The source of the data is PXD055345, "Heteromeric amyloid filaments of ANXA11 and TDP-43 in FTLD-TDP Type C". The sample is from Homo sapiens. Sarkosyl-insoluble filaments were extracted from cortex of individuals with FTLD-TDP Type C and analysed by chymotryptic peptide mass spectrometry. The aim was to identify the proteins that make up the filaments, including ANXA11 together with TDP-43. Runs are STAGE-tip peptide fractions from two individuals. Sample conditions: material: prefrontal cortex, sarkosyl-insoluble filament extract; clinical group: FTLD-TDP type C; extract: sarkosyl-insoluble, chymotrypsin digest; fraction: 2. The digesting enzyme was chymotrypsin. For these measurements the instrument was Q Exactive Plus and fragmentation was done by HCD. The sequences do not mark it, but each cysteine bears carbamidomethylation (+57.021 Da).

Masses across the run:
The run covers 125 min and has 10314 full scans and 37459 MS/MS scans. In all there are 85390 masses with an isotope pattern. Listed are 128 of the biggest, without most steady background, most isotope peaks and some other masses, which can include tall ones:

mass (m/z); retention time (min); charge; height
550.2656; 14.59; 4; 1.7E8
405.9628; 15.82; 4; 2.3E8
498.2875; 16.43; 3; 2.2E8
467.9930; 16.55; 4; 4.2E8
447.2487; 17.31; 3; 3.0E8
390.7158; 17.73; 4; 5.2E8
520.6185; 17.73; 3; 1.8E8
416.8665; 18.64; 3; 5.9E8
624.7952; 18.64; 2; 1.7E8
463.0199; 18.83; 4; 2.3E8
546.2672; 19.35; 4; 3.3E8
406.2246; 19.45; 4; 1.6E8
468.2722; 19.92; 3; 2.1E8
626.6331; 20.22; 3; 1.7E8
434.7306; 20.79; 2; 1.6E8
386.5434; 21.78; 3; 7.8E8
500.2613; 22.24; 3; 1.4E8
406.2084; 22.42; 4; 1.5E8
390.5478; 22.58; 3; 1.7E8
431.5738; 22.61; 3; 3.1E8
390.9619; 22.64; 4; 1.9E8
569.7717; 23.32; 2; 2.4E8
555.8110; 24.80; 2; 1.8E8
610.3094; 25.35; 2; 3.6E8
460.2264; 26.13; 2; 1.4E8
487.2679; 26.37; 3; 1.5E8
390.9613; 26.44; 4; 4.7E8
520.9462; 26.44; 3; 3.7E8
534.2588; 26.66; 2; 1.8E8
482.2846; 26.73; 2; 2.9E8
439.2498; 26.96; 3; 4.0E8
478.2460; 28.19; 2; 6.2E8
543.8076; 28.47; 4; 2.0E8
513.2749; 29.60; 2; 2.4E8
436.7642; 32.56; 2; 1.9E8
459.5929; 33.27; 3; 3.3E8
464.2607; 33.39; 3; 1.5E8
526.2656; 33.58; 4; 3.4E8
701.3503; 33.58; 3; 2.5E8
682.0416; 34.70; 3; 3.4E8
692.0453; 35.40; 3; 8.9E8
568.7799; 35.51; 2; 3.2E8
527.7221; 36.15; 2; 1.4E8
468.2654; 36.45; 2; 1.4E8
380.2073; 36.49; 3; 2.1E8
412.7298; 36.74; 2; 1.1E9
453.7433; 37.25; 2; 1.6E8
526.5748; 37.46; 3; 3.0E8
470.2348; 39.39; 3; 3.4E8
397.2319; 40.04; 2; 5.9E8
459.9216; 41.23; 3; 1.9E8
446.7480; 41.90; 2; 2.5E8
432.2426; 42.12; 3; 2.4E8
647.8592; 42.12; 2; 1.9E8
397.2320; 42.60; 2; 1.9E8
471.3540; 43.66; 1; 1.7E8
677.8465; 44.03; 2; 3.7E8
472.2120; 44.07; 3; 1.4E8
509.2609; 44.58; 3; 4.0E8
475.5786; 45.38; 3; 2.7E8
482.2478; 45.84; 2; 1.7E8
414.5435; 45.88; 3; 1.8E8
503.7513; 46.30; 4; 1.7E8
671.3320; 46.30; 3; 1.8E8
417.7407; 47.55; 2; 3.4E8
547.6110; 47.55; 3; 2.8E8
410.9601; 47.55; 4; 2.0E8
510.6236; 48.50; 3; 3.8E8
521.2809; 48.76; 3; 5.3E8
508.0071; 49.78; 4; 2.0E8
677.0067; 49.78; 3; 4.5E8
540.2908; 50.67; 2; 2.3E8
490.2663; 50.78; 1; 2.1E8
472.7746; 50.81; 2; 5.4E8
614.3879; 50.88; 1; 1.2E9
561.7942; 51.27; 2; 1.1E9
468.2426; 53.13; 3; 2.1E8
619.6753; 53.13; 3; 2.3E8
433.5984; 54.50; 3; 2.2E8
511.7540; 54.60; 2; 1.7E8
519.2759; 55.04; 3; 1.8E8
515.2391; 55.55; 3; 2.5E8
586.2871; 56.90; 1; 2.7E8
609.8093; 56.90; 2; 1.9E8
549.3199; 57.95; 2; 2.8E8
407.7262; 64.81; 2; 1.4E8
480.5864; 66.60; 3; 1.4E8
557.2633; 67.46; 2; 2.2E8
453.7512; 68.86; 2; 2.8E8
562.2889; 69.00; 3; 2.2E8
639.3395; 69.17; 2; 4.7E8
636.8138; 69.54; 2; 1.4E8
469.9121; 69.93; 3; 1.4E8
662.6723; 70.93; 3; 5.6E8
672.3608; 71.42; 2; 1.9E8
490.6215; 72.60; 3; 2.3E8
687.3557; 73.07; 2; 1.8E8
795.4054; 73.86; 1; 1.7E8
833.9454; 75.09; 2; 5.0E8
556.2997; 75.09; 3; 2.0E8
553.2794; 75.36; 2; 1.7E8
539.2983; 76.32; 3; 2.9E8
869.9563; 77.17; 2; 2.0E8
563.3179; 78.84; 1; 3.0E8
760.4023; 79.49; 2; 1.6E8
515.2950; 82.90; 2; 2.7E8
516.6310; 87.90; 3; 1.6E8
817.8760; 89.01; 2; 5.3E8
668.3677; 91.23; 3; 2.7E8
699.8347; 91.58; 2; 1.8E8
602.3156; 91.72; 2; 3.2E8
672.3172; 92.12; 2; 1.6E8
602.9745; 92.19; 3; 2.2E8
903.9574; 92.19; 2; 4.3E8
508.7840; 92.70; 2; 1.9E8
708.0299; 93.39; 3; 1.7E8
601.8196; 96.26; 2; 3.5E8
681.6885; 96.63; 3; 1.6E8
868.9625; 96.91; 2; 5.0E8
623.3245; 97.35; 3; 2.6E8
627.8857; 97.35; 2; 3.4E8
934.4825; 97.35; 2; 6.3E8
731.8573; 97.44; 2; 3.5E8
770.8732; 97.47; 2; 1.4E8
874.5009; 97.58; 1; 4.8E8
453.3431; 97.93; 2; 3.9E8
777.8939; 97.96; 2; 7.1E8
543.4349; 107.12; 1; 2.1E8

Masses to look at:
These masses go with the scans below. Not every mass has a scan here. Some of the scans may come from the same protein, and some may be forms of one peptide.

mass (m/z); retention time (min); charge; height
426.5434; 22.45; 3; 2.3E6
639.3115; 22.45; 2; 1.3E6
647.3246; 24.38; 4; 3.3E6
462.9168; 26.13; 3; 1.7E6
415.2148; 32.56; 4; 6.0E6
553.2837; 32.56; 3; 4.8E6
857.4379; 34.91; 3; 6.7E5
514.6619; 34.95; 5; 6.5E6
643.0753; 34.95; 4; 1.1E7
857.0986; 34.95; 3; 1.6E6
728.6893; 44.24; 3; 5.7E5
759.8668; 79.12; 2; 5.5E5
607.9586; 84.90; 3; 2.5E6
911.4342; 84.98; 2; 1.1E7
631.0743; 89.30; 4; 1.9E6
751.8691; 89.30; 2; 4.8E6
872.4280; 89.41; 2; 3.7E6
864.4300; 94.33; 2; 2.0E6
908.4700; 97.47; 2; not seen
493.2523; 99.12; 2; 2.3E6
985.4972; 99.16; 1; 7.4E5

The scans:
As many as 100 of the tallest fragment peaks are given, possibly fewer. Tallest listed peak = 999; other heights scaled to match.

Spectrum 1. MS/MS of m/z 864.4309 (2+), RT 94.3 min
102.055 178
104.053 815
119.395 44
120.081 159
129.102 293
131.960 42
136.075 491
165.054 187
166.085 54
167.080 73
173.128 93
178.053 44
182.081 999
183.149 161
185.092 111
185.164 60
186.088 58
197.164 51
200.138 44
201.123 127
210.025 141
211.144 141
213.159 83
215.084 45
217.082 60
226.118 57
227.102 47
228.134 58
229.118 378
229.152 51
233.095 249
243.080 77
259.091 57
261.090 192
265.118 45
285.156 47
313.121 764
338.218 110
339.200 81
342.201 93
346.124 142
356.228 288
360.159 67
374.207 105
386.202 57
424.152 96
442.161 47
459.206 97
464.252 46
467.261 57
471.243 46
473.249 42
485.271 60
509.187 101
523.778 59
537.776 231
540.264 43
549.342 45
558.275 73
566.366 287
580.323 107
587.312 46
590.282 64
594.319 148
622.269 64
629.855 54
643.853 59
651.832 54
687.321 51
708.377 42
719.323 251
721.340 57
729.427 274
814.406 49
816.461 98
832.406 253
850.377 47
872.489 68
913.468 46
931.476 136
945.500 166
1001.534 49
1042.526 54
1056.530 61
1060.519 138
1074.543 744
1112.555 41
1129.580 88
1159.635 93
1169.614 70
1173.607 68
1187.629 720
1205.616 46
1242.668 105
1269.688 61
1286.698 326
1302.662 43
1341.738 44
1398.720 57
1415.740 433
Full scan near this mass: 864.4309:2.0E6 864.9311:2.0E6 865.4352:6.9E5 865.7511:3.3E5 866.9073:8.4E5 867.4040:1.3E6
Explained peaks: 182.081 (y1 +Y), 313.121 (y2 +M), 442.161 (y3 +E), 356.228 (b3 +KNL), 566.366 (b5 +PI), 729.427 (b6 +Y), 816.461 (b7 +S), 945.500 (b8 +E), 1074.543 (b9 +E), 537.776 (b9 2+), 1187.629 (b10 +I), 594.319 (b10 2+), 1286.698 (b11 +V), 643.853 (b11 2+), 1415.740 (b12 +E), 708.377 (b12 2+), 424.152 (y3-H2O), 226.118 (b2-NH3), 338.218 (b3-H2O), 339.200 (b3-NH3), 549.342 (b5-NH3), 464.252 (b8-H2O 2+), 1056.530 (b9-H2O), 1169.614 (b10-H2O), 1398.720 (b12-NH3), 1159.635 (a10), 183.149 (int(LP-CO)), 185.164 (int(IV-CO)), 200.138 (int(NL-CO)), 201.123 (int(VE-CO)), 211.144 (int(LP)), 213.159 (int(IV)), 217.082 (int(SE)), 228.134 (int(NL)), 229.118 (int(VE)), 233.095 (int(EM-CO)), 243.080 (int(EM-H2O)), 259.091 (int(EE)), 261.090 (int(EM)), 342.201 (int(EIV)), 346.124 (int(SEE)), 360.159 (int(VEM)), 374.207 (int(PIY)), 459.206 (int(SEEI)), 471.243 (int(EEIV)), 509.187 (int(YSEE)), 590.282 (int(PIYSE)), 719.323 (int(PIYSEE)), 102.055 (imm E), 104.053 (imm M), 136.075 (imm Y)
Peptide: KNLPIYSEEIVEMY
Certainty: 0.99
Close rivals: none in contention
Protein: Myosin-9 (MYH9, P35579)

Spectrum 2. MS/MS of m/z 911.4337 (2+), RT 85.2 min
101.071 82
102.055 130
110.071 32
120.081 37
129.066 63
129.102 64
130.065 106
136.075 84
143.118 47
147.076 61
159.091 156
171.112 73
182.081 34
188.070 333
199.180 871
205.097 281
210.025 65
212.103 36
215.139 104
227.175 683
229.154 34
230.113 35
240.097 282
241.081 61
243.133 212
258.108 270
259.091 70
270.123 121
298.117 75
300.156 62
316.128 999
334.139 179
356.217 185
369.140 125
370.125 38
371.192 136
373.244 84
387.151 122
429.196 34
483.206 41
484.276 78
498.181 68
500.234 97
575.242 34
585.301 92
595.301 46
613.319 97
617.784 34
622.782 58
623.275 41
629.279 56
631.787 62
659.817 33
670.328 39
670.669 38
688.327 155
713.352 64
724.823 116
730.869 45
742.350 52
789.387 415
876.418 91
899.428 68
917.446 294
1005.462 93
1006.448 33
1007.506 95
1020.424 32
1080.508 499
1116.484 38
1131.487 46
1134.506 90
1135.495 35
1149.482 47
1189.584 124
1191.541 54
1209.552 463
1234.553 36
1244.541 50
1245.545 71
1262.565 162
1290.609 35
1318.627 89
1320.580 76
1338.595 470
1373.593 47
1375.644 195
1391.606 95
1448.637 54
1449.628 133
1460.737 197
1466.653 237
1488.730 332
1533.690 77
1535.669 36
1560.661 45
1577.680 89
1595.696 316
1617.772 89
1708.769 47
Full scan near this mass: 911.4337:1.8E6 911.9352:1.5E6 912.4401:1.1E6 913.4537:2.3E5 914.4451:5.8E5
Explained peaks: 205.097 (y1 +W), 334.139 (y2 +E), 789.387 (y6), 917.446 (y7 +Q), 1080.508 (y8 +Y), 1209.552 (y9 +E), 1338.595 (y10 +E), 1466.653 (y11 +Q), 1595.696 (y12 +E), 1708.769 (y13 +L), 227.175 (b2 +IL), 356.217 (b3 +E), 484.276 (b4 +Q), 613.319 (b5 +E), 1189.584 (b9), 595.301 (b9 2+), 1318.627 (b10 +E), 659.817 (b10 2+), 1375.644 (b11 +G), 688.327 (b11 2+), 1488.730 (b12 +I), 1617.772 (b13 +E), 316.128 (y2-H2O), 899.428 (y7-H2O), 1191.541 (y9-H2O), 1320.580 (y10-H2O), 1448.637 (y11-H2O), 1449.628 (y11-NH3), 724.823 (y11-H2O 2+), 1577.680 (y12-H2O), 199.180 (a2), 1460.737 (a12), 143.118 (int(GI-CO)), 171.112 (int(GI)), 215.139 (int(LE-CO)), 230.113 (int(EQ-CO)), 240.097 (int(EQ-H2O)), 241.081 (int(EE-H2O)), 243.133 (int(LE)), 258.108 (int(EQ)), 259.091 (int(EE)), 300.156 (int(EGI)), 369.140 (int(EQE-H2O)), 371.192 (int(LEQ)), 387.151 (int(EQE)), 429.196 (int(EGIE)), 500.234 (int(LEQE)), 101.071 (imm Q), 102.055 (imm E), 136.075 (imm Y), 159.091 (imm W)
Peptide: ILEQEEYQREGIEW
Certainty: 0.99
Close rivals: none in contention
Protein: Myosin-9 (MYH9, P35579) (or a close relative)

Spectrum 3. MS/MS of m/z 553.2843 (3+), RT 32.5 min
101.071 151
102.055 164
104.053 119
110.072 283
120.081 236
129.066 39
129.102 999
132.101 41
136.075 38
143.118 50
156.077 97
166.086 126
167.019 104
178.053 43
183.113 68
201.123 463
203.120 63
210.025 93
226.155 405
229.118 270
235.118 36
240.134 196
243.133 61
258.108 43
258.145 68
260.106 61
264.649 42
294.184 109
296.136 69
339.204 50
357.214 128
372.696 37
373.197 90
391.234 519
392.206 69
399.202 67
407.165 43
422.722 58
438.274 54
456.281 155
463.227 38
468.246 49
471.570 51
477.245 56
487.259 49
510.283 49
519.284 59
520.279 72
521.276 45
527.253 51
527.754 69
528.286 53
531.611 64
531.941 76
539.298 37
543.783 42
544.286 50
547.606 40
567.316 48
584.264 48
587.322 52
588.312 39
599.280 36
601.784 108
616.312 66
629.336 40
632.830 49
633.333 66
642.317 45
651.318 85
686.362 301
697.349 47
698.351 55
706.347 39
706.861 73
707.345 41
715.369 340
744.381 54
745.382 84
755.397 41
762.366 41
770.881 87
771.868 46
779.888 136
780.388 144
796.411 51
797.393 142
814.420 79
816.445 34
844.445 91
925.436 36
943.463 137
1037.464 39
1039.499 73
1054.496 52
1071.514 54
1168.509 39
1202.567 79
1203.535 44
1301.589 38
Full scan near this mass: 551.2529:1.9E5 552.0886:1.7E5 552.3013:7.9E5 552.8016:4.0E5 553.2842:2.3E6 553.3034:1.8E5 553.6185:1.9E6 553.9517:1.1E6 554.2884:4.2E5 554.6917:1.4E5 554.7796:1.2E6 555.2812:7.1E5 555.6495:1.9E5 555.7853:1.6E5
Explained peaks: 166.086 (y1 +F), 294.184 (y2 +K), 391.234 (y3 +P), 264.649 (y4 2+ +H), 629.336 (y5 +T), 686.362 (y6 +G), 814.420 (y7 +Q), 943.463 (y8 +E), 1071.514 (y9 +Q), 1202.567 (y10 +M), 601.784 (y10 2+), 651.318 (y11 2+ +V), 477.245 (y12 3+ +K), 779.888 (y13 2+ +E), 229.118 (b2 +VE), 357.214 (b3 +K), 456.281 (b4 +V), 587.322 (b5 +M), 510.283 (y4-H2O), 796.411 (y7-H2O), 797.393 (y7-NH3), 399.202 (y7-NH3 2+), 463.227 (y8-H2O 2+), 1054.496 (y9-NH3), 527.253 (y9-H2O 2+), 527.754 (y9-NH3 2+), 642.317 (y11-H2O 2+), 770.881 (y13-H2O 2+), 339.204 (b3-H2O), 438.274 (b4-H2O), 698.351 (b6-NH3), 201.123 (a2), 547.606 (precursor-NH3 3+), 226.155 (int(PK)), 235.118 (int(HP)), 240.134 (int(EK-H2O)), 258.108 (int(QE)), 258.145 (int(EK)), 260.106 (int(MQ)), 296.136 (int(GTH)), 101.071 (imm Q), 102.055 (imm E), 104.053 (imm M), 110.072 (imm H), 120.081 (imm F), 780.388 (y13 2+ iso1)
Peptide: VEKVMQEQGTHPKF
Certainty: 0.99
Close rivals: none in contention
Protein: Myosin-9 (MYH9, P35579)

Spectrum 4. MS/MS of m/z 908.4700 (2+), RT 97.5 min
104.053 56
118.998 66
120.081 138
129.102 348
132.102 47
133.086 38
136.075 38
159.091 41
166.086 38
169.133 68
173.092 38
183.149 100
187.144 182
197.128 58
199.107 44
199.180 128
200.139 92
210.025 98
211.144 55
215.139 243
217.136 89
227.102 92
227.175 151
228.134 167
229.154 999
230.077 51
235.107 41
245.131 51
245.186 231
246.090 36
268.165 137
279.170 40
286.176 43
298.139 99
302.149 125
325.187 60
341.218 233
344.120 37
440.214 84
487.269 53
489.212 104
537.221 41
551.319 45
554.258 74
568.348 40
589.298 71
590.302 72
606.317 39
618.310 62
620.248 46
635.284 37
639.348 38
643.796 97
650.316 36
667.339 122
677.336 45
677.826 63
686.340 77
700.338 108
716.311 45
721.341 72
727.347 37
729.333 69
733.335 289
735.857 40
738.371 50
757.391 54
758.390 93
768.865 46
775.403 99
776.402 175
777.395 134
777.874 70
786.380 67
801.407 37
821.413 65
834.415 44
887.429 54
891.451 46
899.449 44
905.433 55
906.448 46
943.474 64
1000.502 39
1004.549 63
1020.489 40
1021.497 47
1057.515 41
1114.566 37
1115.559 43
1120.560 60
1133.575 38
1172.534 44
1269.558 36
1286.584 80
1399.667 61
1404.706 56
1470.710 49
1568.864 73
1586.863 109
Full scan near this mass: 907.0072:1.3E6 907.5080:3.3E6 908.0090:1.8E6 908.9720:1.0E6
Explained peaks: 132.102 (y1 +L), 245.186 (y2 +L), 245.131 (b2 +LM), 487.269 (b4 +KN), 618.310 (b5 +M), 733.335 (b6 +D), 943.474 (b8 +PL), 1057.515 (b9 +N), 1172.534 (b10 +D), 1286.584 (b11 +N), 643.796 (b11 2+), 1399.667 (b12 +I), 700.338 (b12 2+), 1470.710 (b13 +A), 735.857 (b13 2+), 786.380 (b14 2+ +T), 227.175 (y2-H2O), 777.395 (y14-H2O 2+), 716.311 (b6-NH3), 1269.558 (b11-NH3), 635.284 (b11-NH3 2+), 727.347 (b13-NH3 2+), 777.874 (b14-NH3 2+), 834.415 (b15-NH3 2+), 217.136 (a2), 268.165 (int(IAT-H2O)), 286.176 (int(IAT)), 325.187 (int(PLN)), 344.120 (int(NDN)), 440.214 (int(DPLN)), 489.212 (int(KNMD)), 554.258 (int(PLNDN)), 667.339 (int(PLNDNI)), 104.053 (imm M)
Peptide: LMKNMDPLNDNIATLL
Certainty: 0.99
Close rivals: none in contention
Protein: Myosin-9 (MYH9, P35579)

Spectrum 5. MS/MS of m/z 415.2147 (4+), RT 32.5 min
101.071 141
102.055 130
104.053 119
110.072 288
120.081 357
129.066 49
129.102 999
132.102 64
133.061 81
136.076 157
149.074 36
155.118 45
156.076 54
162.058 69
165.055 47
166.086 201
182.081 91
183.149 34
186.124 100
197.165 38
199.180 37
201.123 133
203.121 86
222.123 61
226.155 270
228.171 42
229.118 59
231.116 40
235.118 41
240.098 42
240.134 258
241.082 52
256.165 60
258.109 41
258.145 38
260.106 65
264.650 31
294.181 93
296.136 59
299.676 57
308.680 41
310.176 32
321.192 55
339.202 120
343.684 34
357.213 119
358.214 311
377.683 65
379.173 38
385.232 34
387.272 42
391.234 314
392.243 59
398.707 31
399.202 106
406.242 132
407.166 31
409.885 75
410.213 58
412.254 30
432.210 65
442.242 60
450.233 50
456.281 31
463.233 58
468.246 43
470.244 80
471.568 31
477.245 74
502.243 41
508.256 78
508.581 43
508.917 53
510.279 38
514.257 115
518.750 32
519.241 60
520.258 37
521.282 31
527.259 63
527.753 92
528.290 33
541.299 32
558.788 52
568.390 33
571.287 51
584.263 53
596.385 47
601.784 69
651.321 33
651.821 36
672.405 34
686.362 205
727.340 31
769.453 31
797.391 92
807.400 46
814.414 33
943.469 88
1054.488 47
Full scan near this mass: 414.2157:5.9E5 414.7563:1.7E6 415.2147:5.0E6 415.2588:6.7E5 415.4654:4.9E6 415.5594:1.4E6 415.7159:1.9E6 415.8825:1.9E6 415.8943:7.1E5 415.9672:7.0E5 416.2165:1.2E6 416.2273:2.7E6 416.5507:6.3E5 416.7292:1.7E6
Same neutral mass as scan 3, at another charge and at about the same time. Shared peaks include scan 3's y3, y4 2+, y6, y7, y8, y10 2+, y11 2+ and y12 3+.
Explained peaks: 166.086 (y1 +F), 294.181 (y2 +K), 391.234 (y3 +P), 528.290 (y4 +H), 264.650 (y4 2+), 686.362 (y6 +GT), 343.684 (y6 2+), 814.414 (y7 +Q), 943.469 (y8 +E), 601.784 (y10 2+ +MQ), 651.321 (y11 2+ +V), 477.245 (y12 3+ +K), 520.258 (y13 3+ +E), 229.118 (b2 +VE), 357.213 (b3 +K), 456.281 (b4 +V), 510.279 (y4-H2O), 797.391 (y7-NH3), 398.707 (y7-H2O 2+), 399.202 (y7-NH3 2+), 463.233 (y8-H2O 2+), 1054.488 (y9-NH3), 527.259 (y9-H2O 2+), 527.753 (y9-NH3 2+), 339.202 (b3-H2O), 201.123 (a2), 296.136 (int(GTH)), 101.071 (imm Q), 102.055 (imm E), 104.053 (imm M), 110.072 (imm H), 120.081 (imm F), 651.821 (y11 2+ iso1)
Peptide: VEKVMQEQGTHPKF
Certainty: 0.99
Close rivals: none in contention
Protein: Myosin-9 (MYH9, P35579)

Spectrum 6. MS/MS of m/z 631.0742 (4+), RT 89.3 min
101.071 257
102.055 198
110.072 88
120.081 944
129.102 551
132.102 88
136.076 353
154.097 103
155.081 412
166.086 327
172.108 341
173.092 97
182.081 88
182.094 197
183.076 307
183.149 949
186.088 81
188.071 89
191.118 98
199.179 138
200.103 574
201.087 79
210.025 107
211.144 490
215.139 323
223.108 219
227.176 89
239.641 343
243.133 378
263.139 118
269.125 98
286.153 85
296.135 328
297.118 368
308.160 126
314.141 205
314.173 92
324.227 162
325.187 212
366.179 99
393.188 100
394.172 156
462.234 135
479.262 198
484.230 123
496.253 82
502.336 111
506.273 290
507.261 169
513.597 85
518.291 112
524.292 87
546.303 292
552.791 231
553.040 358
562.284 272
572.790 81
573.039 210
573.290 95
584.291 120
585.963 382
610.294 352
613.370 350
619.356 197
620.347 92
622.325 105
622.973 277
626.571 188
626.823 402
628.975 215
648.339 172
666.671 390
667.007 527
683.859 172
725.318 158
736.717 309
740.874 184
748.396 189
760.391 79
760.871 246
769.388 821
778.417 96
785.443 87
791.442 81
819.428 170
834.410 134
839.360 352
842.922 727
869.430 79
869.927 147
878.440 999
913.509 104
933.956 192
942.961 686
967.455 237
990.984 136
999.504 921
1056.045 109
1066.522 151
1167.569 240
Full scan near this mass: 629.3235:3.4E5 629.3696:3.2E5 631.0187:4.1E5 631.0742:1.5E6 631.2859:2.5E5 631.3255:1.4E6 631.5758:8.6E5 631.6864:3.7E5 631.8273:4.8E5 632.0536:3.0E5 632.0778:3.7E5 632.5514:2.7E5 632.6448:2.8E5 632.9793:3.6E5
Explained peaks: 166.086 (y1 +F), 496.253 (y4 +SSR), 610.294 (y5 +N), 725.318 (y6 +D), 839.360 (y7 +N), 967.455 (y8 +K), 484.230 (y8 2+), 1066.522 (y9 +V), 1167.569 (y10 +T), 584.291 (y10 2+), 648.339 (y11 2+ +K), 683.859 (y12 2+ +A), 740.874 (y13 2+ +N), 769.388 (y14 2+ +G), 842.922 (y15 2+ +F), 562.284 (y15 3+), 878.440 (y16 2+ +A), 585.963 (y16 3+), 942.961 (y17 2+ +E), 628.975 (y17 3+), 999.504 (y18 2+ +L), 666.671 (y18 3+), 1056.045 (y19 2+ +I), 736.717 (y20 3+ +P), 552.791 (y20 4+), 200.103 (b2 +QA), 314.141 (b3 +N), 760.391 (y14-H2O 2+), 760.871 (y14-NH3 2+), 834.410 (y15-NH3 2+), 869.430 (y16-H2O 2+), 869.927 (y16-NH3 2+), 933.956 (y17-H2O 2+), 990.984 (y18-NH3 2+), 182.094 (b2-H2O), 183.076 (b2-NH3), 296.135 (b3-H2O), 297.118 (b3-NH3), 393.188 (b4-H2O), 394.172 (b4-NH3), 506.273 (b5-H2O), 507.261 (b5-NH3), 619.356 (b6-H2O), 620.347 (b6-NH3), 748.396 (b7-H2O), 819.428 (b8-H2O), 101.071 (a1), 172.108 (a2), 286.153 (a3), 626.571 (precursor-H2O 4+), 626.823 (precursor-NH3 4+), 173.092 (int(EA-CO)), 183.149 (int(PI-CO)), 186.088 (int(AN)), 199.179 (int(IL-CO)), 201.087 (int(EA)), 211.144 (int(PI)), 215.139 (int(LE-CO)), 227.176 (int(IL)), 243.133 (int(LE)), 324.227 (int(PIL)), 325.187 (int(NPI)), 102.055 (imm E), 120.081 (imm F), 553.040 (y20 4+ iso1), 667.007 (y18 3+ iso1)
Peptide: QANPILEAFGNAKTVKNDNSSRF
Certainty: 0.99
Close rivals: none in contention
Protein: Myosin-9 (MYH9, P35579) (or a close relative)

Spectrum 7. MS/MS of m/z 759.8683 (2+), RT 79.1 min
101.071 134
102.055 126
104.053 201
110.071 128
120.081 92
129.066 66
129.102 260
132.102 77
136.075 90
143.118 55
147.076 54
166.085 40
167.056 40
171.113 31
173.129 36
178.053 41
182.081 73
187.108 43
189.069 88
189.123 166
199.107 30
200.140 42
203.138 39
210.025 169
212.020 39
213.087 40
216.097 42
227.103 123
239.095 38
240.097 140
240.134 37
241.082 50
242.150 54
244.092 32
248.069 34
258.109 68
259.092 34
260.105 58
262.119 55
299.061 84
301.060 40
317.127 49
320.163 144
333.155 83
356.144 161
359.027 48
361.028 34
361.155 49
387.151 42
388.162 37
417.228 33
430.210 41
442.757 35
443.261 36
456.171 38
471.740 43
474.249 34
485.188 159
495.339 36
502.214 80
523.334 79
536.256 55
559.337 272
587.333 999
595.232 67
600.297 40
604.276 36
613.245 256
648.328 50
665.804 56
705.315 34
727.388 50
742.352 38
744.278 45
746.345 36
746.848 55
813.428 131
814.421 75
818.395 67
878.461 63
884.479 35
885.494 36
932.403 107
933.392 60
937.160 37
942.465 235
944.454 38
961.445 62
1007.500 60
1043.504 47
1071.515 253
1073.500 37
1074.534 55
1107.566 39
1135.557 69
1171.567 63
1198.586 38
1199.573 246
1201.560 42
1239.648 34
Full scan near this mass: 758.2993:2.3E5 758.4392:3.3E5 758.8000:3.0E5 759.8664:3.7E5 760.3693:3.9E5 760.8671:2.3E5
Explained peaks: 132.102 (y1 +L), 189.123 (y2 +G), 320.163 (y3 +M), 932.403 (y8), 417.228 (b3 +RIM(ox)), 474.249 (b4 +G), 587.333 (b5 +I), 813.428 (b7 +PE), 942.465 (b8 +E), 471.740 (b8 2+), 1071.515 (b9 +E), 536.256 (b9 2+), 1199.573 (b10 +Q), 665.804 (b11 2+ +M), 171.113 (y2-H2O), 430.210 (y4-H2O), 523.334 (b5-CH4SO), 559.337 (a5), 317.127 (int(QMG)), 356.144 (int(PEE)), 387.151 (int(EEQ)), 485.188 (int(PEEE)), 613.245 (int(PEEEQ)), 101.071 (imm Q), 102.055 (imm E), 104.053 (imm M)
Peptide: RIM(ox)GIPEEEQMGL
Certainty: 0.99
Close rivals: none in contention
Protein: Myosin-9 (MYH9, P35579)

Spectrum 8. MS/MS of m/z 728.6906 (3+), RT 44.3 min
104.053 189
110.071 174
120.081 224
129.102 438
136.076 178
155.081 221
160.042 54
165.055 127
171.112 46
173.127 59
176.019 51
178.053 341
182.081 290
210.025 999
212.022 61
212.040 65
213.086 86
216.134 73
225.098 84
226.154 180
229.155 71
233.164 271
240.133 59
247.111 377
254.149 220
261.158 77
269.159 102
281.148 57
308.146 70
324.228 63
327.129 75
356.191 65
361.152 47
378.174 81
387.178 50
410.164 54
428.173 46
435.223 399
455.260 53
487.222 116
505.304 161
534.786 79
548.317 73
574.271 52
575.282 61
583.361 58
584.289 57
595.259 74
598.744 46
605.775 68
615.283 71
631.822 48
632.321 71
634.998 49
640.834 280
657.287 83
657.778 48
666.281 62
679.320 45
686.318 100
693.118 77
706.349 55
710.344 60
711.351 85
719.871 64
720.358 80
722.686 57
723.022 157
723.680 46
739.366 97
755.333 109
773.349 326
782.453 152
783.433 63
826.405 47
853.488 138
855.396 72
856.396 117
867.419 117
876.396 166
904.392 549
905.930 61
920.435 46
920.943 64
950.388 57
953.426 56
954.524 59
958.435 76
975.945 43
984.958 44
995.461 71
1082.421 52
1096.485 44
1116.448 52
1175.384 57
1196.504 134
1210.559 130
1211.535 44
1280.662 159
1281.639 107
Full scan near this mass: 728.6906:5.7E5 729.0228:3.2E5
Explained peaks: 269.159 (y2 +HL), 356.191 (y3 +S), 455.260 (y4 +V), 583.361 (y5 +K), 782.453 (y7 +AQ), 853.488 (y8 +A), 954.524 (y9 +T), 534.786 (y10 2+ +N), 1280.662 (y12 +PD), 640.834 (y12 2+), 706.349 (y13 2+ +M), 487.222 (b4), 615.283 (b5 +Q), 308.146 (b5 2+), 686.318 (b6 +A), 773.349 (b7 +S), 387.178 (b7 2+), 904.392 (b8 +M), 666.281 (b12 2+), 958.435 (b18 2+), 631.822 (y12-H2O 2+), 632.321 (y12-NH3 2+), 755.333 (b7-H2O), 378.174 (b7-H2O 2+), 657.287 (b12-H2O 2+), 657.778 (b12-NH3 2+), 856.396 (b16-H2O 2+), 905.930 (b17-H2O 2+), 876.396 (a8), 722.686 (precursor-H2O 3+), 327.129 (int(PDN)), 428.173 (int(PDNT)), 104.053 (imm M), 110.071 (imm H)
Peptide: RNTDQASMPDNTAAQKVSHL
Certainty: 0.90
Close rivals: none in contention
Protein: Myosin-9 (MYH9, P35579)

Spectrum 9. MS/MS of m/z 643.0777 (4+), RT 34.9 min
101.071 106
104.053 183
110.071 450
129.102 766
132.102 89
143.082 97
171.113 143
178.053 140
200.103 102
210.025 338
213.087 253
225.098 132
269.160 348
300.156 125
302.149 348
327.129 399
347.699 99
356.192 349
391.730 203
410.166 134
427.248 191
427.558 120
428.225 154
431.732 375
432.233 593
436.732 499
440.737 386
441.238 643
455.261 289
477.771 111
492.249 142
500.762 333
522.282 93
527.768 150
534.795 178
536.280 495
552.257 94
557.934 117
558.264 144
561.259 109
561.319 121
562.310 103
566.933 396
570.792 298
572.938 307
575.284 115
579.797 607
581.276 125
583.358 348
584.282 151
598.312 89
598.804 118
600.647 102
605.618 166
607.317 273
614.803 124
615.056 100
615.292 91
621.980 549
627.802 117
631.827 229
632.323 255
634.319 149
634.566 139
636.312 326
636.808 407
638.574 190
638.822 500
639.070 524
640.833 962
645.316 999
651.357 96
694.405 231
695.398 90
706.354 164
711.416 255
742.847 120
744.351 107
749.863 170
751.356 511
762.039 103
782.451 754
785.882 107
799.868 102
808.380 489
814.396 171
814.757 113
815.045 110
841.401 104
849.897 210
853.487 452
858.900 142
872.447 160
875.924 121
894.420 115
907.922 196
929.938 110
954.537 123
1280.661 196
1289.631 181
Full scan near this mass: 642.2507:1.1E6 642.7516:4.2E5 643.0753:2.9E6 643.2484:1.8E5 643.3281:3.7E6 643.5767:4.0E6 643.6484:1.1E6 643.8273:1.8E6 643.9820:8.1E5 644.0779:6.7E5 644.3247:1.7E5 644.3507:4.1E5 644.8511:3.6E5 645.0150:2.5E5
Relative to scan 8, the neutral mass is about 385.23 Da heavier. Shared peaks include scan 8's y5, y7, y8, y9, y10 2+, y12, y12 2+ and y13 2+. Moved by the same mass, divided by the ion's charge: that scan's b5 2+ to 500.762 (b8 2+ here), b7 2+ to 579.797 (b10 2+ here), b8 to 1289.631 (b11 here), b12 2+ to 858.900 (b15 2+ here).
Explained peaks: 132.102 (y1 +L), 269.160 (y2 +H), 356.192 (y3 +S), 455.261 (y4 +V), 583.358 (y5 +K), 711.416 (y6 +Q), 782.451 (y7 +A), 391.730 (y7 2+), 853.487 (y8 +A), 427.248 (y8 2+), 954.537 (y9 +T), 477.771 (y9 2+), 534.795 (y10 2+ +N), 1280.661 (y12 +PD), 640.833 (y12 2+), 427.558 (y12 3+), 706.354 (y13 2+ +M), 749.863 (y14 2+ +S), 814.396 (y22 3+), 129.102 (b2 2+ +KK), 436.732 (b7 2+), 500.762 (b8 2+ +Q), 536.280 (b9 2+ +A), 579.797 (b10 2+ +S), 1289.631 (b11 +M), 645.316 (b11 2+), 751.356 (b13 2+ +PD), 808.380 (b14 2+ +N), 858.900 (b15 2+ +T), 572.938 (b15 3+), 894.420 (b16 2+ +A), 929.938 (b17 2+ +A), 347.699 (y6-NH3 2+), 631.827 (y12-H2O 2+), 632.323 (y12-NH3 2+), 492.249 (b8-NH3 2+), 527.768 (b9-NH3 2+), 570.792 (b10-H2O 2+), 636.312 (b11-H2O 2+), 636.808 (b11-NH3 2+), 742.847 (b13-NH3 2+), 799.868 (b14-NH3 2+), 849.897 (b15-H2O 2+), 638.574 (precursor-H2O 4+), 638.822 (precursor-NH3 4+), 143.082 (int(AA)), 200.103 (int(QA)), 213.087 (int(PD)), 225.098 (int(SH)), 327.129 (int(PDN)), 101.071 (imm Q), 104.053 (imm M), 110.071 (imm H), 639.070 (precursor-NH3 4+ iso1)
Peptide: KKERNTDQASMPDNTAAQKVSHL
Certainty: 0.99
Close rivals: none in contention
Protein: Myosin-9 (MYH9, P35579)

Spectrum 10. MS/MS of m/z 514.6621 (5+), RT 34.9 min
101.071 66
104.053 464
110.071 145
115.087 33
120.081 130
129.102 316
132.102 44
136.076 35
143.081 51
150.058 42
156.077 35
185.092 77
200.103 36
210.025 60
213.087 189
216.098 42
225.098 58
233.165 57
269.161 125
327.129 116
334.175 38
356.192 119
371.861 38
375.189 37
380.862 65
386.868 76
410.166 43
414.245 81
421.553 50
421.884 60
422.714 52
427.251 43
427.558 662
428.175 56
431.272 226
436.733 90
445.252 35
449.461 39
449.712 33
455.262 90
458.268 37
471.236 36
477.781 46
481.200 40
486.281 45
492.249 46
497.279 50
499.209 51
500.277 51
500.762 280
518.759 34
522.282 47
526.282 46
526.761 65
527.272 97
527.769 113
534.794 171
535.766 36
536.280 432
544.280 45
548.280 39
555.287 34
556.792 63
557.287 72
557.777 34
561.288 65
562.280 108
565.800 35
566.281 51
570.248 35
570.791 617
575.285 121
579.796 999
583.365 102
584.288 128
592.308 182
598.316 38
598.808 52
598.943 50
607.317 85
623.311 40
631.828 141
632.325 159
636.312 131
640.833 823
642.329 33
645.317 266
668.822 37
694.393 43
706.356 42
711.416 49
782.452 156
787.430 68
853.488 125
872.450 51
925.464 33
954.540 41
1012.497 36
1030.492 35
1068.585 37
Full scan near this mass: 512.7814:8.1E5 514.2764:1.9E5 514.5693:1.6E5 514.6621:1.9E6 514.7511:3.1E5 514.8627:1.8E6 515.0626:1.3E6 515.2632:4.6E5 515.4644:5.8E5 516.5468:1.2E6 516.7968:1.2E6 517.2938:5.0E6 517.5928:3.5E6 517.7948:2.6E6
Same neutral mass as scan 9, at another charge and at about the same time. Shared peaks include scan 9's y7, y8, y8 2+, y9, y10 2+, y12 2+, y12 3+ and y13 2+.
Explained peaks: 132.102 (y1 +L), 269.161 (y2 +H), 356.192 (y3 +S), 455.262 (y4 +V), 711.416 (y6 +QK), 782.452 (y7 +A), 853.488 (y8 +A), 427.251 (y8 2+), 954.540 (y9 +T), 1068.585 (y10 +N), 534.794 (y10 2+), 592.308 (y11 2+ +D), 640.833 (y12 2+ +P), 427.558 (y12 3+), 706.356 (y13 2+ +M), 471.236 (y13 3+), 129.102 (b2 2+ +KK), 872.450 (b7), 436.733 (b7 2+), 500.762 (b8 2+ +Q), 334.175 (b8 3+), 536.280 (b9 2+ +A), 579.796 (b10 2+ +S), 386.868 (b10 3+), 645.317 (b11 2+ +M), 694.393 (y6-NH3), 526.282 (y10-NH3 2+), 631.828 (y12-H2O 2+), 632.325 (y12-NH3 2+), 492.249 (b8-NH3 2+), 527.272 (b9-H2O 2+), 527.769 (b9-NH3 2+), 570.791 (b10-H2O 2+), 636.312 (b11-H2O 2+), 115.087 (int(AA-CO)), 143.081 (int(AA)), 185.092 (int(PD-CO)), 200.103 (int(QA)), 213.087 (int(PD)), 216.098 (int(NT)), 225.098 (int(SH)), 327.129 (int(PDN)), 414.245 (int(KER)), 428.175 (int(PDNT)), 570.248 (int(PDNTAA)), 101.071 (imm Q), 104.053 (imm M), 110.071 (imm H)
Peptide: KKERNTDQASMPDNTAAQKVSHL
Certainty: 0.99
Close rivals: none in contention
Protein: Myosin-9 (MYH9, P35579)

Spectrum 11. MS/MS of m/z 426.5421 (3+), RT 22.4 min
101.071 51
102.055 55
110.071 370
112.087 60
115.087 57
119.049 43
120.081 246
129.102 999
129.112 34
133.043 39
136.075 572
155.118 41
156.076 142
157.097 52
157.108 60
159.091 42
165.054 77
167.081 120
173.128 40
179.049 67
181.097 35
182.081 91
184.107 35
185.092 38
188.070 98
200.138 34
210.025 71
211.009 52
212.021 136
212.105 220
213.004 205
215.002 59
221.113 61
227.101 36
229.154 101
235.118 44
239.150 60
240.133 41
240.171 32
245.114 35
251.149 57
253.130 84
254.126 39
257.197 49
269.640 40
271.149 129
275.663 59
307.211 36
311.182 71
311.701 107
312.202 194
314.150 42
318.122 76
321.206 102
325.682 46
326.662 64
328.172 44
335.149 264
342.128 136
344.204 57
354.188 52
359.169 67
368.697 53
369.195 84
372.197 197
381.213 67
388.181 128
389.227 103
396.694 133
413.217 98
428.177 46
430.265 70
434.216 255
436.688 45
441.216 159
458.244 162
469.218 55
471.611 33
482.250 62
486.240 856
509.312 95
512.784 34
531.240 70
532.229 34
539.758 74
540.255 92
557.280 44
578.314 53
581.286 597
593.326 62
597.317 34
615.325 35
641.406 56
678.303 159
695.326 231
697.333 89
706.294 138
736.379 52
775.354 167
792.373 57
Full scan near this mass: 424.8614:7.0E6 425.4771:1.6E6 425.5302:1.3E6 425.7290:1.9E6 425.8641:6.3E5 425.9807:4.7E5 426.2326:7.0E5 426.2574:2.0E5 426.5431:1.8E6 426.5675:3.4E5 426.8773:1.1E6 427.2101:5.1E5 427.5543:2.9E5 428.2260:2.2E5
Explained peaks: 179.049 (y1 +C), 335.149 (y2 +R), 434.216 (y3 +V), 581.286 (y4 +F), 695.326 (y5 +N), 792.373 (y6 +P), 396.694 (y6 2+), 271.149 (b2 +RN), 372.197 (b3 +T), 486.240 (b4 +N), 697.333 (b6 +PN), 318.122 (y2-NH3), 678.303 (y5-NH3), 775.354 (y6-NH3), 388.181 (y6-NH3 2+), 254.126 (b2-NH3), 354.188 (b3-H2O), 469.218 (b4-NH3), 129.112 (a1), 344.204 (a3), 458.244 (a4), 359.169 (int(PNF)), 112.087 (imm R-NH3), 120.081 (imm F), 133.043 (imm C(cam))
Peptide: RNTNPNFVRC
Certainty: 0.99
Close rivals: none in contention
Protein: Myosin-9 (MYH9, P35579) (or a close relative)

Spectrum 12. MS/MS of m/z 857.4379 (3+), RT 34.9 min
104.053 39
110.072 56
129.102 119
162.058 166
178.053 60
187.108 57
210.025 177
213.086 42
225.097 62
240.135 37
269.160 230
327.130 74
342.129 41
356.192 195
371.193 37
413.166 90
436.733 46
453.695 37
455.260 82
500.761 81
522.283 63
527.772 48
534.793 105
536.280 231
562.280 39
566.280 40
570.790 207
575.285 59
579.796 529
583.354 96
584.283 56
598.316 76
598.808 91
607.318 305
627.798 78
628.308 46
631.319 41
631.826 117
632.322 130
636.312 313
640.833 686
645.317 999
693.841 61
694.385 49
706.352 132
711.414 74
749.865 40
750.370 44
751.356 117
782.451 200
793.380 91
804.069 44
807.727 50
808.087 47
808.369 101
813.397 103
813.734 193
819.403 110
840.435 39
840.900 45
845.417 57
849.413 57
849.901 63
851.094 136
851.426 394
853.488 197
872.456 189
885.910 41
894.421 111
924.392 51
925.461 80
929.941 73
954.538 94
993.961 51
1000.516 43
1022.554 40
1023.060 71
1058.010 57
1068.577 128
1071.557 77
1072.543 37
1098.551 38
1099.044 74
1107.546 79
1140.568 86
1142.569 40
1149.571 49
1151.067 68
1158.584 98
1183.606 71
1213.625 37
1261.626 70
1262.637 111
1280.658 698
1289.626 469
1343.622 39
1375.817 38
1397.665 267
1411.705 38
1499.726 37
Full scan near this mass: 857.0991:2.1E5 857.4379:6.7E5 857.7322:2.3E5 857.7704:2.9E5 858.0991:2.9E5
Explained peaks: 269.160 (y2 +HL), 356.192 (y3 +S), 455.260 (y4 +V), 583.354 (y5 +K), 711.414 (y6 +Q), 782.451 (y7 +A), 853.488 (y8 +A), 954.538 (y9 +T), 1068.577 (y10 +N), 534.793 (y10 2+), 1183.606 (y11 +D), 1280.658 (y12 +P), 640.833 (y12 2+), 1411.705 (y13 +M), 706.352 (y13 2+), 749.865 (y14 2+ +S), 849.413 (y16 2+ +QA), 129.102 (b2 2+ +KK), 872.456 (b7), 436.733 (b7 2+), 1000.516 (b8 +Q), 500.761 (b8 2+), 1071.557 (b9 +A), 536.280 (b9 2+), 1158.584 (b10 +S), 579.796 (b10 2+), 1289.626 (b11 +M), 645.317 (b11 2+), 693.841 (b12 2+ +P), 751.356 (b13 2+ +D), 894.421 (b16 2+ +NTA), 929.941 (b17 2+ +A), 993.961 (b18 2+ +Q), 1058.010 (b19 2+ +K), 1107.546 (b20 2+ +V), 1151.067 (b21 2+ +S), 694.385 (y6-NH3), 1262.637 (y12-H2O), 631.826 (y12-H2O 2+), 632.322 (y12-NH3 2+), 840.900 (y16-NH3 2+), 527.772 (b9-NH3 2+), 1140.568 (b10-H2O), 570.790 (b10-H2O 2+), 636.312 (b11-H2O 2+), 849.901 (b15-H2O 2+), 885.910 (b16-NH3 2+), 1098.551 (b20-H2O 2+), 1099.044 (b20-NH3 2+), 1261.626 (a11), 851.094 (precursor-H2O 3+), 851.426 (precursor-NH3 3+), 187.108 (int(VS)), 213.086 (int(PD)), 225.097 (int(SH)), 327.130 (int(PDN)), 104.053 (imm M), 110.072 (imm H), 750.370 (y14 2+ iso1)
Peptide: KKERNTDQASMPDNTAAQKVSHL selected as M+1
Certainty: 0.90
Close rivals: none in contention
Protein: Myosin-9 (MYH9, P35579)

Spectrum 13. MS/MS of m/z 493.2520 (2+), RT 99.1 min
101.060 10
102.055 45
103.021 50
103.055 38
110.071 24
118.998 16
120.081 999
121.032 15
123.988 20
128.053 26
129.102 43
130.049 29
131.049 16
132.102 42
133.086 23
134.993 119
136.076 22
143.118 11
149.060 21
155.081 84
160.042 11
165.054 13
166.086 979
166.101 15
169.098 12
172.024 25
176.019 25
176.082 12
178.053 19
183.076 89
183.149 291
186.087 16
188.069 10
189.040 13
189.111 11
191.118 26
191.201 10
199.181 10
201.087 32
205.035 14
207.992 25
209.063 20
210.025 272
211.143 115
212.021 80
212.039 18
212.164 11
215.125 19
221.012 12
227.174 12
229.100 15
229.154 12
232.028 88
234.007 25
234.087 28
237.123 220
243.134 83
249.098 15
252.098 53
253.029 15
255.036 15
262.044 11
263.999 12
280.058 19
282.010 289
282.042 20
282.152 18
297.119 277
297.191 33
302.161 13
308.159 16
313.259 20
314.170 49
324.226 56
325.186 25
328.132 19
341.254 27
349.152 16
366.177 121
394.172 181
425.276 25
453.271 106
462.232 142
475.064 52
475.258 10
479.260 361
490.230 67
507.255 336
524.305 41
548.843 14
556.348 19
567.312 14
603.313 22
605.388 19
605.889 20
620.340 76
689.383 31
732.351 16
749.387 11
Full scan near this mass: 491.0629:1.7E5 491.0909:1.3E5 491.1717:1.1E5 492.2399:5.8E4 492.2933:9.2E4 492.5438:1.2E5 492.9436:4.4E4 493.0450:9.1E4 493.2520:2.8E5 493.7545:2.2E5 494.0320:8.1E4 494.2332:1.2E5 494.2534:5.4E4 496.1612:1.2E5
Explained peaks: 166.086 (y1 +F), 237.123 (y2 +A), 689.383 (y6), 183.076 (b2 +(pyro)-QA), 297.119 (b3 +N), 394.172 (b4 +P), 507.255 (b5 +I), 620.340 (b6 +L), 749.387 (b7 +E), 490.230 (b5-NH3), 603.313 (b6-NH3), 732.351 (b7-NH3), 155.081 (a2), 366.177 (a4), 479.260 (a5), 183.149 (int(PI-CO)), 186.087 (int(AN)), 199.181 (int(IL-CO)), 201.087 (int(EA)), 211.143 (int(PI)), 227.174 (int(IL)), 243.134 (int(LE)), 314.170 (int(LEA)), 324.226 (int(PIL)), 325.186 (int(NPI)), 453.271 (int(PILE)), 524.305 (int(PILEA)), 102.055 (imm E), 120.081 (imm F)
Peptide: (pyro)-QANPILEAF
Certainty: 0.98
Close rivals: none in contention
Protein: Myosin-9 (MYH9, P35579) (or a close relative)

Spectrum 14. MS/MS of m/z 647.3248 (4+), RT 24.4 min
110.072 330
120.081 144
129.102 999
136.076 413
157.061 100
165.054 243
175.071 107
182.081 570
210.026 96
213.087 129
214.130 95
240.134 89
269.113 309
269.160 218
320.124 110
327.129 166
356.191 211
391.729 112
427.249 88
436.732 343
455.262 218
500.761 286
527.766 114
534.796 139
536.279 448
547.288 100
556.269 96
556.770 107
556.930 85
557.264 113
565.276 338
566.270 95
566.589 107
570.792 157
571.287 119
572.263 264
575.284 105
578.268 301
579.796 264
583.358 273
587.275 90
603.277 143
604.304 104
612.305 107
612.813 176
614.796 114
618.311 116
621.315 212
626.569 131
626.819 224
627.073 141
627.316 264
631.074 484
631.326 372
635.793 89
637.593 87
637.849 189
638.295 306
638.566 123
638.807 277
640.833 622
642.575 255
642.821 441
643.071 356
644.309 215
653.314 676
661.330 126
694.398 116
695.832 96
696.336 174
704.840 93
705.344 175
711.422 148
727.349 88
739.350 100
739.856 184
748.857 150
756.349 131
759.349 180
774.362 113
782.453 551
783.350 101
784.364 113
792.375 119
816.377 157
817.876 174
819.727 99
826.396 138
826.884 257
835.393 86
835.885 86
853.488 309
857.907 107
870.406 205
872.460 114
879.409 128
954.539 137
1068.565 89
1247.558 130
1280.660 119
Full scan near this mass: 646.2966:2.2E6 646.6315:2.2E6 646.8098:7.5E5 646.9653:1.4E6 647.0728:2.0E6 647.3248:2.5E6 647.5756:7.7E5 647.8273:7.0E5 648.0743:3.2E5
Explained peaks: 269.160 (y2 +HL), 356.191 (y3 +S), 455.262 (y4 +V), 583.358 (y5 +K), 711.422 (y6 +Q), 782.453 (y7 +A), 391.729 (y7 2+), 853.488 (y8 +A), 427.249 (y8 2+), 954.539 (y9 +T), 1068.565 (y10 +N), 534.796 (y10 2+), 1280.660 (y12 +PD), 640.833 (y12 2+), 819.727 (y22 3+), 129.102 (b2 2+ +KK), 872.460 (b7), 436.732 (b7 2+), 500.761 (b8 2+ +Q), 536.279 (b9 2+ +A), 579.796 (b10 2+ +S), 653.314 (b11 2+ +M(ox)), 759.349 (b13 2+ +PD), 816.377 (b14 2+ +N), 578.268 (b15 3+ +T), 694.398 (y6-NH3), 705.344 (y13-H2O 2+), 748.857 (y14-H2O 2+), 527.766 (b9-NH3 2+), 570.792 (b10-H2O 2+), 571.287 (b10-NH3 2+), 644.309 (b11-H2O 2+), 631.074 (precursor-CH4SO 4+), 642.575 (precursor-H2O 4+), 642.821 (precursor-NH3 4+), 213.087 (int(PD)), 327.129 (int(PDN)), 110.072 (imm H), 631.326 (precursor-CH4SO 4+ iso1), 643.071 (precursor-NH3 4+ iso1)
Peptide: KKERNTDQASM(ox)PDNTAAQKVSHL selected as M+1
Certainty: 0.99
Close rivals: none in contention
Protein: Myosin-9 (MYH9, P35579)

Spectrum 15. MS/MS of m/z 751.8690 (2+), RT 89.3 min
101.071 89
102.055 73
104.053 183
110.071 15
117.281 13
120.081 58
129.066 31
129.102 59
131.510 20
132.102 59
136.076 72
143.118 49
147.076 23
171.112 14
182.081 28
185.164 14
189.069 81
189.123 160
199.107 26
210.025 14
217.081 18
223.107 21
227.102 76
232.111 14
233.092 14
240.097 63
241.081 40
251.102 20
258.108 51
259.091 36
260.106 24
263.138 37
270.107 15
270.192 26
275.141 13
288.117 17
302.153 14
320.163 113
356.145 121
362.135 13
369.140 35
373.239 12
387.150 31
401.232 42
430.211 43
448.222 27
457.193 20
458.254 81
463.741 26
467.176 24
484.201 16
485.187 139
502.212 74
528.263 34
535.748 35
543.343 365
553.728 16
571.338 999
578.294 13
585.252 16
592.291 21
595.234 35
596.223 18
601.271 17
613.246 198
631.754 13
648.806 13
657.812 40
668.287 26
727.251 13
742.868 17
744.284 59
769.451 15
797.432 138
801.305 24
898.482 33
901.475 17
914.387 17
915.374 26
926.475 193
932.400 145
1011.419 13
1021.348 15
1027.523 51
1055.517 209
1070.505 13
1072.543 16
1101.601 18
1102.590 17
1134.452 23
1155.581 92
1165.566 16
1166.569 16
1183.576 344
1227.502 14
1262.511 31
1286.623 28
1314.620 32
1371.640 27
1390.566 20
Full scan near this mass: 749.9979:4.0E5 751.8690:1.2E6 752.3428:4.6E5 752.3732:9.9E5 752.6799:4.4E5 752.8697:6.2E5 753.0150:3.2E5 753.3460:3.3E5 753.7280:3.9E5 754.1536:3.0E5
Against scan 7, the neutral mass is about 16.00 Da lighter. Shared peaks include scan 7's y1, y2, y3 and y8. Shifted by that mass: scan 7's b3 to 401.232, b4 to 458.254, b5 to 571.338, b7 to 797.432, b8 to 926.475.
Explained peaks: 132.102 (y1 +L), 189.123 (y2 +G), 320.163 (y3 +M), 448.222 (y4 +Q), 932.400 (y8), 270.192 (b2 +RI), 401.232 (b3 +M), 458.254 (b4 +G), 571.338 (b5 +I), 797.432 (b7 +PE), 926.475 (b8 +E), 463.741 (b8 2+), 1055.517 (b9 +E), 528.263 (b9 2+), 1183.576 (b10 +Q), 592.291 (b10 2+), 1314.620 (b11 +M), 657.812 (b11 2+), 1371.640 (b12 +G), 171.112 (y2-H2O), 302.153 (y3-H2O), 430.211 (y4-H2O), 914.387 (y8-H2O), 915.374 (y8-NH3), 1165.566 (b10-H2O), 648.806 (b11-H2O 2+), 373.239 (a3), 543.343 (a5), 898.482 (a8), 1027.523 (a9), 1155.581 (a10), 1286.623 (a11), 742.868 (precursor-H2O 2+), 189.069 (int(MG)), 199.107 (int(PE-CO)), 227.102 (int(PE)), 232.111 (int(QM-CO)), 240.097 (int(EQ-H2O)), 241.081 (int(EE-H2O)), 258.108 (int(EQ)), 259.091 (int(EE)), 260.106 (int(QM)), 356.145 (int(PEE)), 369.140 (int(EEQ-H2O)), 387.150 (int(EEQ)), 485.187 (int(PEEE)), 613.246 (int(PEEEQ)), 744.284 (int(PEEEQM)), 101.071 (imm Q), 102.055 (imm E), 104.053 (imm M), 1166.569 (b10-H2O iso1)
Peptide: RIMGIPEEEQMGL
Certainty: 0.99
Close rivals: none in contention
Protein: Myosin-9 (MYH9, P35579)

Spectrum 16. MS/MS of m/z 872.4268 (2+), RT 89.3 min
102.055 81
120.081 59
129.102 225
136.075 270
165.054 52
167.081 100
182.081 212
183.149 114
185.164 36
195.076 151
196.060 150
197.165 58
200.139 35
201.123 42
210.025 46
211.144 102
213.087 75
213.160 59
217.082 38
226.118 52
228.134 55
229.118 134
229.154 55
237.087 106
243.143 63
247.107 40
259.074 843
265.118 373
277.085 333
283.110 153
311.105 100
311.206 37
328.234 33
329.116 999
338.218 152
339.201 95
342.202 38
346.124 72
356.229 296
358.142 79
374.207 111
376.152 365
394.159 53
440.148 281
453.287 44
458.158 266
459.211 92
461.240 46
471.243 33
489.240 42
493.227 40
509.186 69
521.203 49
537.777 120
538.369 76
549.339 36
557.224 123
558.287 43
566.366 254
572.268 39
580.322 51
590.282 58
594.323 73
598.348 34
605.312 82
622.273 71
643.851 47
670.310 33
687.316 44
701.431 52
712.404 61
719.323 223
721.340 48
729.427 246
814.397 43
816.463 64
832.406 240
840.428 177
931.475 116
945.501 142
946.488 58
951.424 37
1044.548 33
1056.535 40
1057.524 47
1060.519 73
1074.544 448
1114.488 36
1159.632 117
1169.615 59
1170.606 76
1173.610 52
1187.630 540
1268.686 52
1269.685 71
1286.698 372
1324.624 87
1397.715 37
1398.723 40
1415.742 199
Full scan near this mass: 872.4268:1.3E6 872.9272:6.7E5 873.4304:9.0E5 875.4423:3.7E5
Relative to scan 1, the neutral mass is about 15.99 Da heavier. The peaks in common include scan 1's b9, b9 2+, b10, b10 2+, b11, b11 2+, b12 and y1. Shifted by that mass: scan 1's y2 to 329.116, y3 to 458.158.
Explained peaks: 182.081 (y1 +Y), 329.116 (y2 +M(ox)), 458.158 (y3 +E), 557.224 (y4 +V), 670.310 (y5 +I), 243.143 (b2 +KN), 356.229 (b3 +L), 453.287 (b4 +P), 566.366 (b5 +I), 729.427 (b6 +Y), 816.463 (b7 +S), 945.501 (b8 +E), 1074.544 (b9 +E), 537.777 (b9 2+), 1187.630 (b10 +I), 594.323 (b10 2+), 1286.698 (b11 +V), 643.851 (b11 2+), 1415.742 (b12 +E), 265.118 (y2-CH4SO), 311.105 (y2-H2O), 394.159 (y3-CH4SO), 440.148 (y3-H2O), 493.227 (y4-CH4SO), 951.424 (y8-CH4SO), 1114.488 (y9-CH4SO), 1324.624 (y11-CH4SO), 226.118 (b2-NH3), 338.218 (b3-H2O), 339.201 (b3-NH3), 549.339 (b5-NH3), 712.404 (b6-NH3), 1056.535 (b9-H2O), 1057.524 (b9-NH3), 1169.615 (b10-H2O), 1170.606 (b10-NH3), 1268.686 (b11-H2O), 1397.715 (b12-H2O), 1398.723 (b12-NH3), 328.234 (a3), 538.369 (a5), 701.431 (a6), 1159.632 (a10), 840.428 (precursor-CH4SO 2+), 183.149 (int(LP-CO)), 185.164 (int(IV-CO)), 200.139 (int(NL-CO)), 201.123 (int(VE-CO)), 211.144 (int(LP)), 213.160 (int(IV)), 217.082 (int(SE)), 228.134 (int(NL)), 229.118 (int(VE)), 259.074 (int(EM(ox)-H2O)), 277.085 (int(EM(ox))), 342.202 (int(EIV)), 346.124 (int(SEE)), 358.142 (int(VEM(ox)-H2O)), 374.207 (int(PIY)), 376.152 (int(VEM(ox))), 461.240 (int(PIYS)), 471.243 (int(EEIV)), 489.240 (int(IVEM(ox))), 509.186 (int(YSEE)), 590.282 (int(PIYSE)), 719.323 (int(PIYSEE)), 102.055 (imm E), 136.075 (imm Y), 1269.685 (b11-H2O iso1)
Peptide: KNLPIYSEEIVEM(ox)Y
Certainty: 0.99
Close rivals: none in contention
Protein: Myosin-9 (MYH9, P35579)

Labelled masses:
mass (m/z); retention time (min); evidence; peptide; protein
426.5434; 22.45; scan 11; RNTNPNFVRC; MYH9 (or a close relative)
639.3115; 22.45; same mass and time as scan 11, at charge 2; RNTNPNFVRC; MYH9 (or a close relative)
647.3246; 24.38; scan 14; KKERNTDQASM(ox)PDNTAAQKVSHL selected as M+1; MYH9
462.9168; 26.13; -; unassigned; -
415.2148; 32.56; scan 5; VEKVMQEQGTHPKF; MYH9
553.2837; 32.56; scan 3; VEKVMQEQGTHPKF; MYH9
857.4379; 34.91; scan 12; KKERNTDQASMPDNTAAQKVSHL selected as M+1; MYH9
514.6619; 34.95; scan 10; KKERNTDQASMPDNTAAQKVSHL; MYH9
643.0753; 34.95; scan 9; KKERNTDQASMPDNTAAQKVSHL; MYH9
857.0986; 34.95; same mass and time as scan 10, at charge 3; KKERNTDQASMPDNTAAQKVSHL; MYH9
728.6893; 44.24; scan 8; RNTDQASMPDNTAAQKVSHL; MYH9
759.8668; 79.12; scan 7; RIM(ox)GIPEEEQMGL; MYH9
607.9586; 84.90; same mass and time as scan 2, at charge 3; ILEQEEYQREGIEW; MYH9 (or a close relative)
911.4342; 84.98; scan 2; ILEQEEYQREGIEW; MYH9 (or a close relative)
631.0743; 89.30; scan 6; QANPILEAFGNAKTVKNDNSSRF; MYH9 (or a close relative)
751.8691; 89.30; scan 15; RIMGIPEEEQMGL; MYH9
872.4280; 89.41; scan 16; KNLPIYSEEIVEM(ox)Y; MYH9
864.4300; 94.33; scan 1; KNLPIYSEEIVEMY; MYH9
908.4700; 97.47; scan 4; LMKNMDPLNDNIATLL; MYH9
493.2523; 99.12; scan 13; (pyro)-QANPILEAF; MYH9 (or a close relative)
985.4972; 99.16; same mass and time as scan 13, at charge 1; (pyro)-QANPILEAF; MYH9 (or a close relative)

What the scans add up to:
- Scans 1, 2, 3, 4, 5, 6, 7, 8, 9, 10, 11, 12, 13, 14, 15 and 16: 10 peptides of Myosin-9 (MYH9, P35579). These scans cover residues 125-138, 213-235, 327-339, 355-377, 486-499, 543-556, 585-600 and 662-671 of its 1960 residues. 4 of the peptides could also come from a close relative.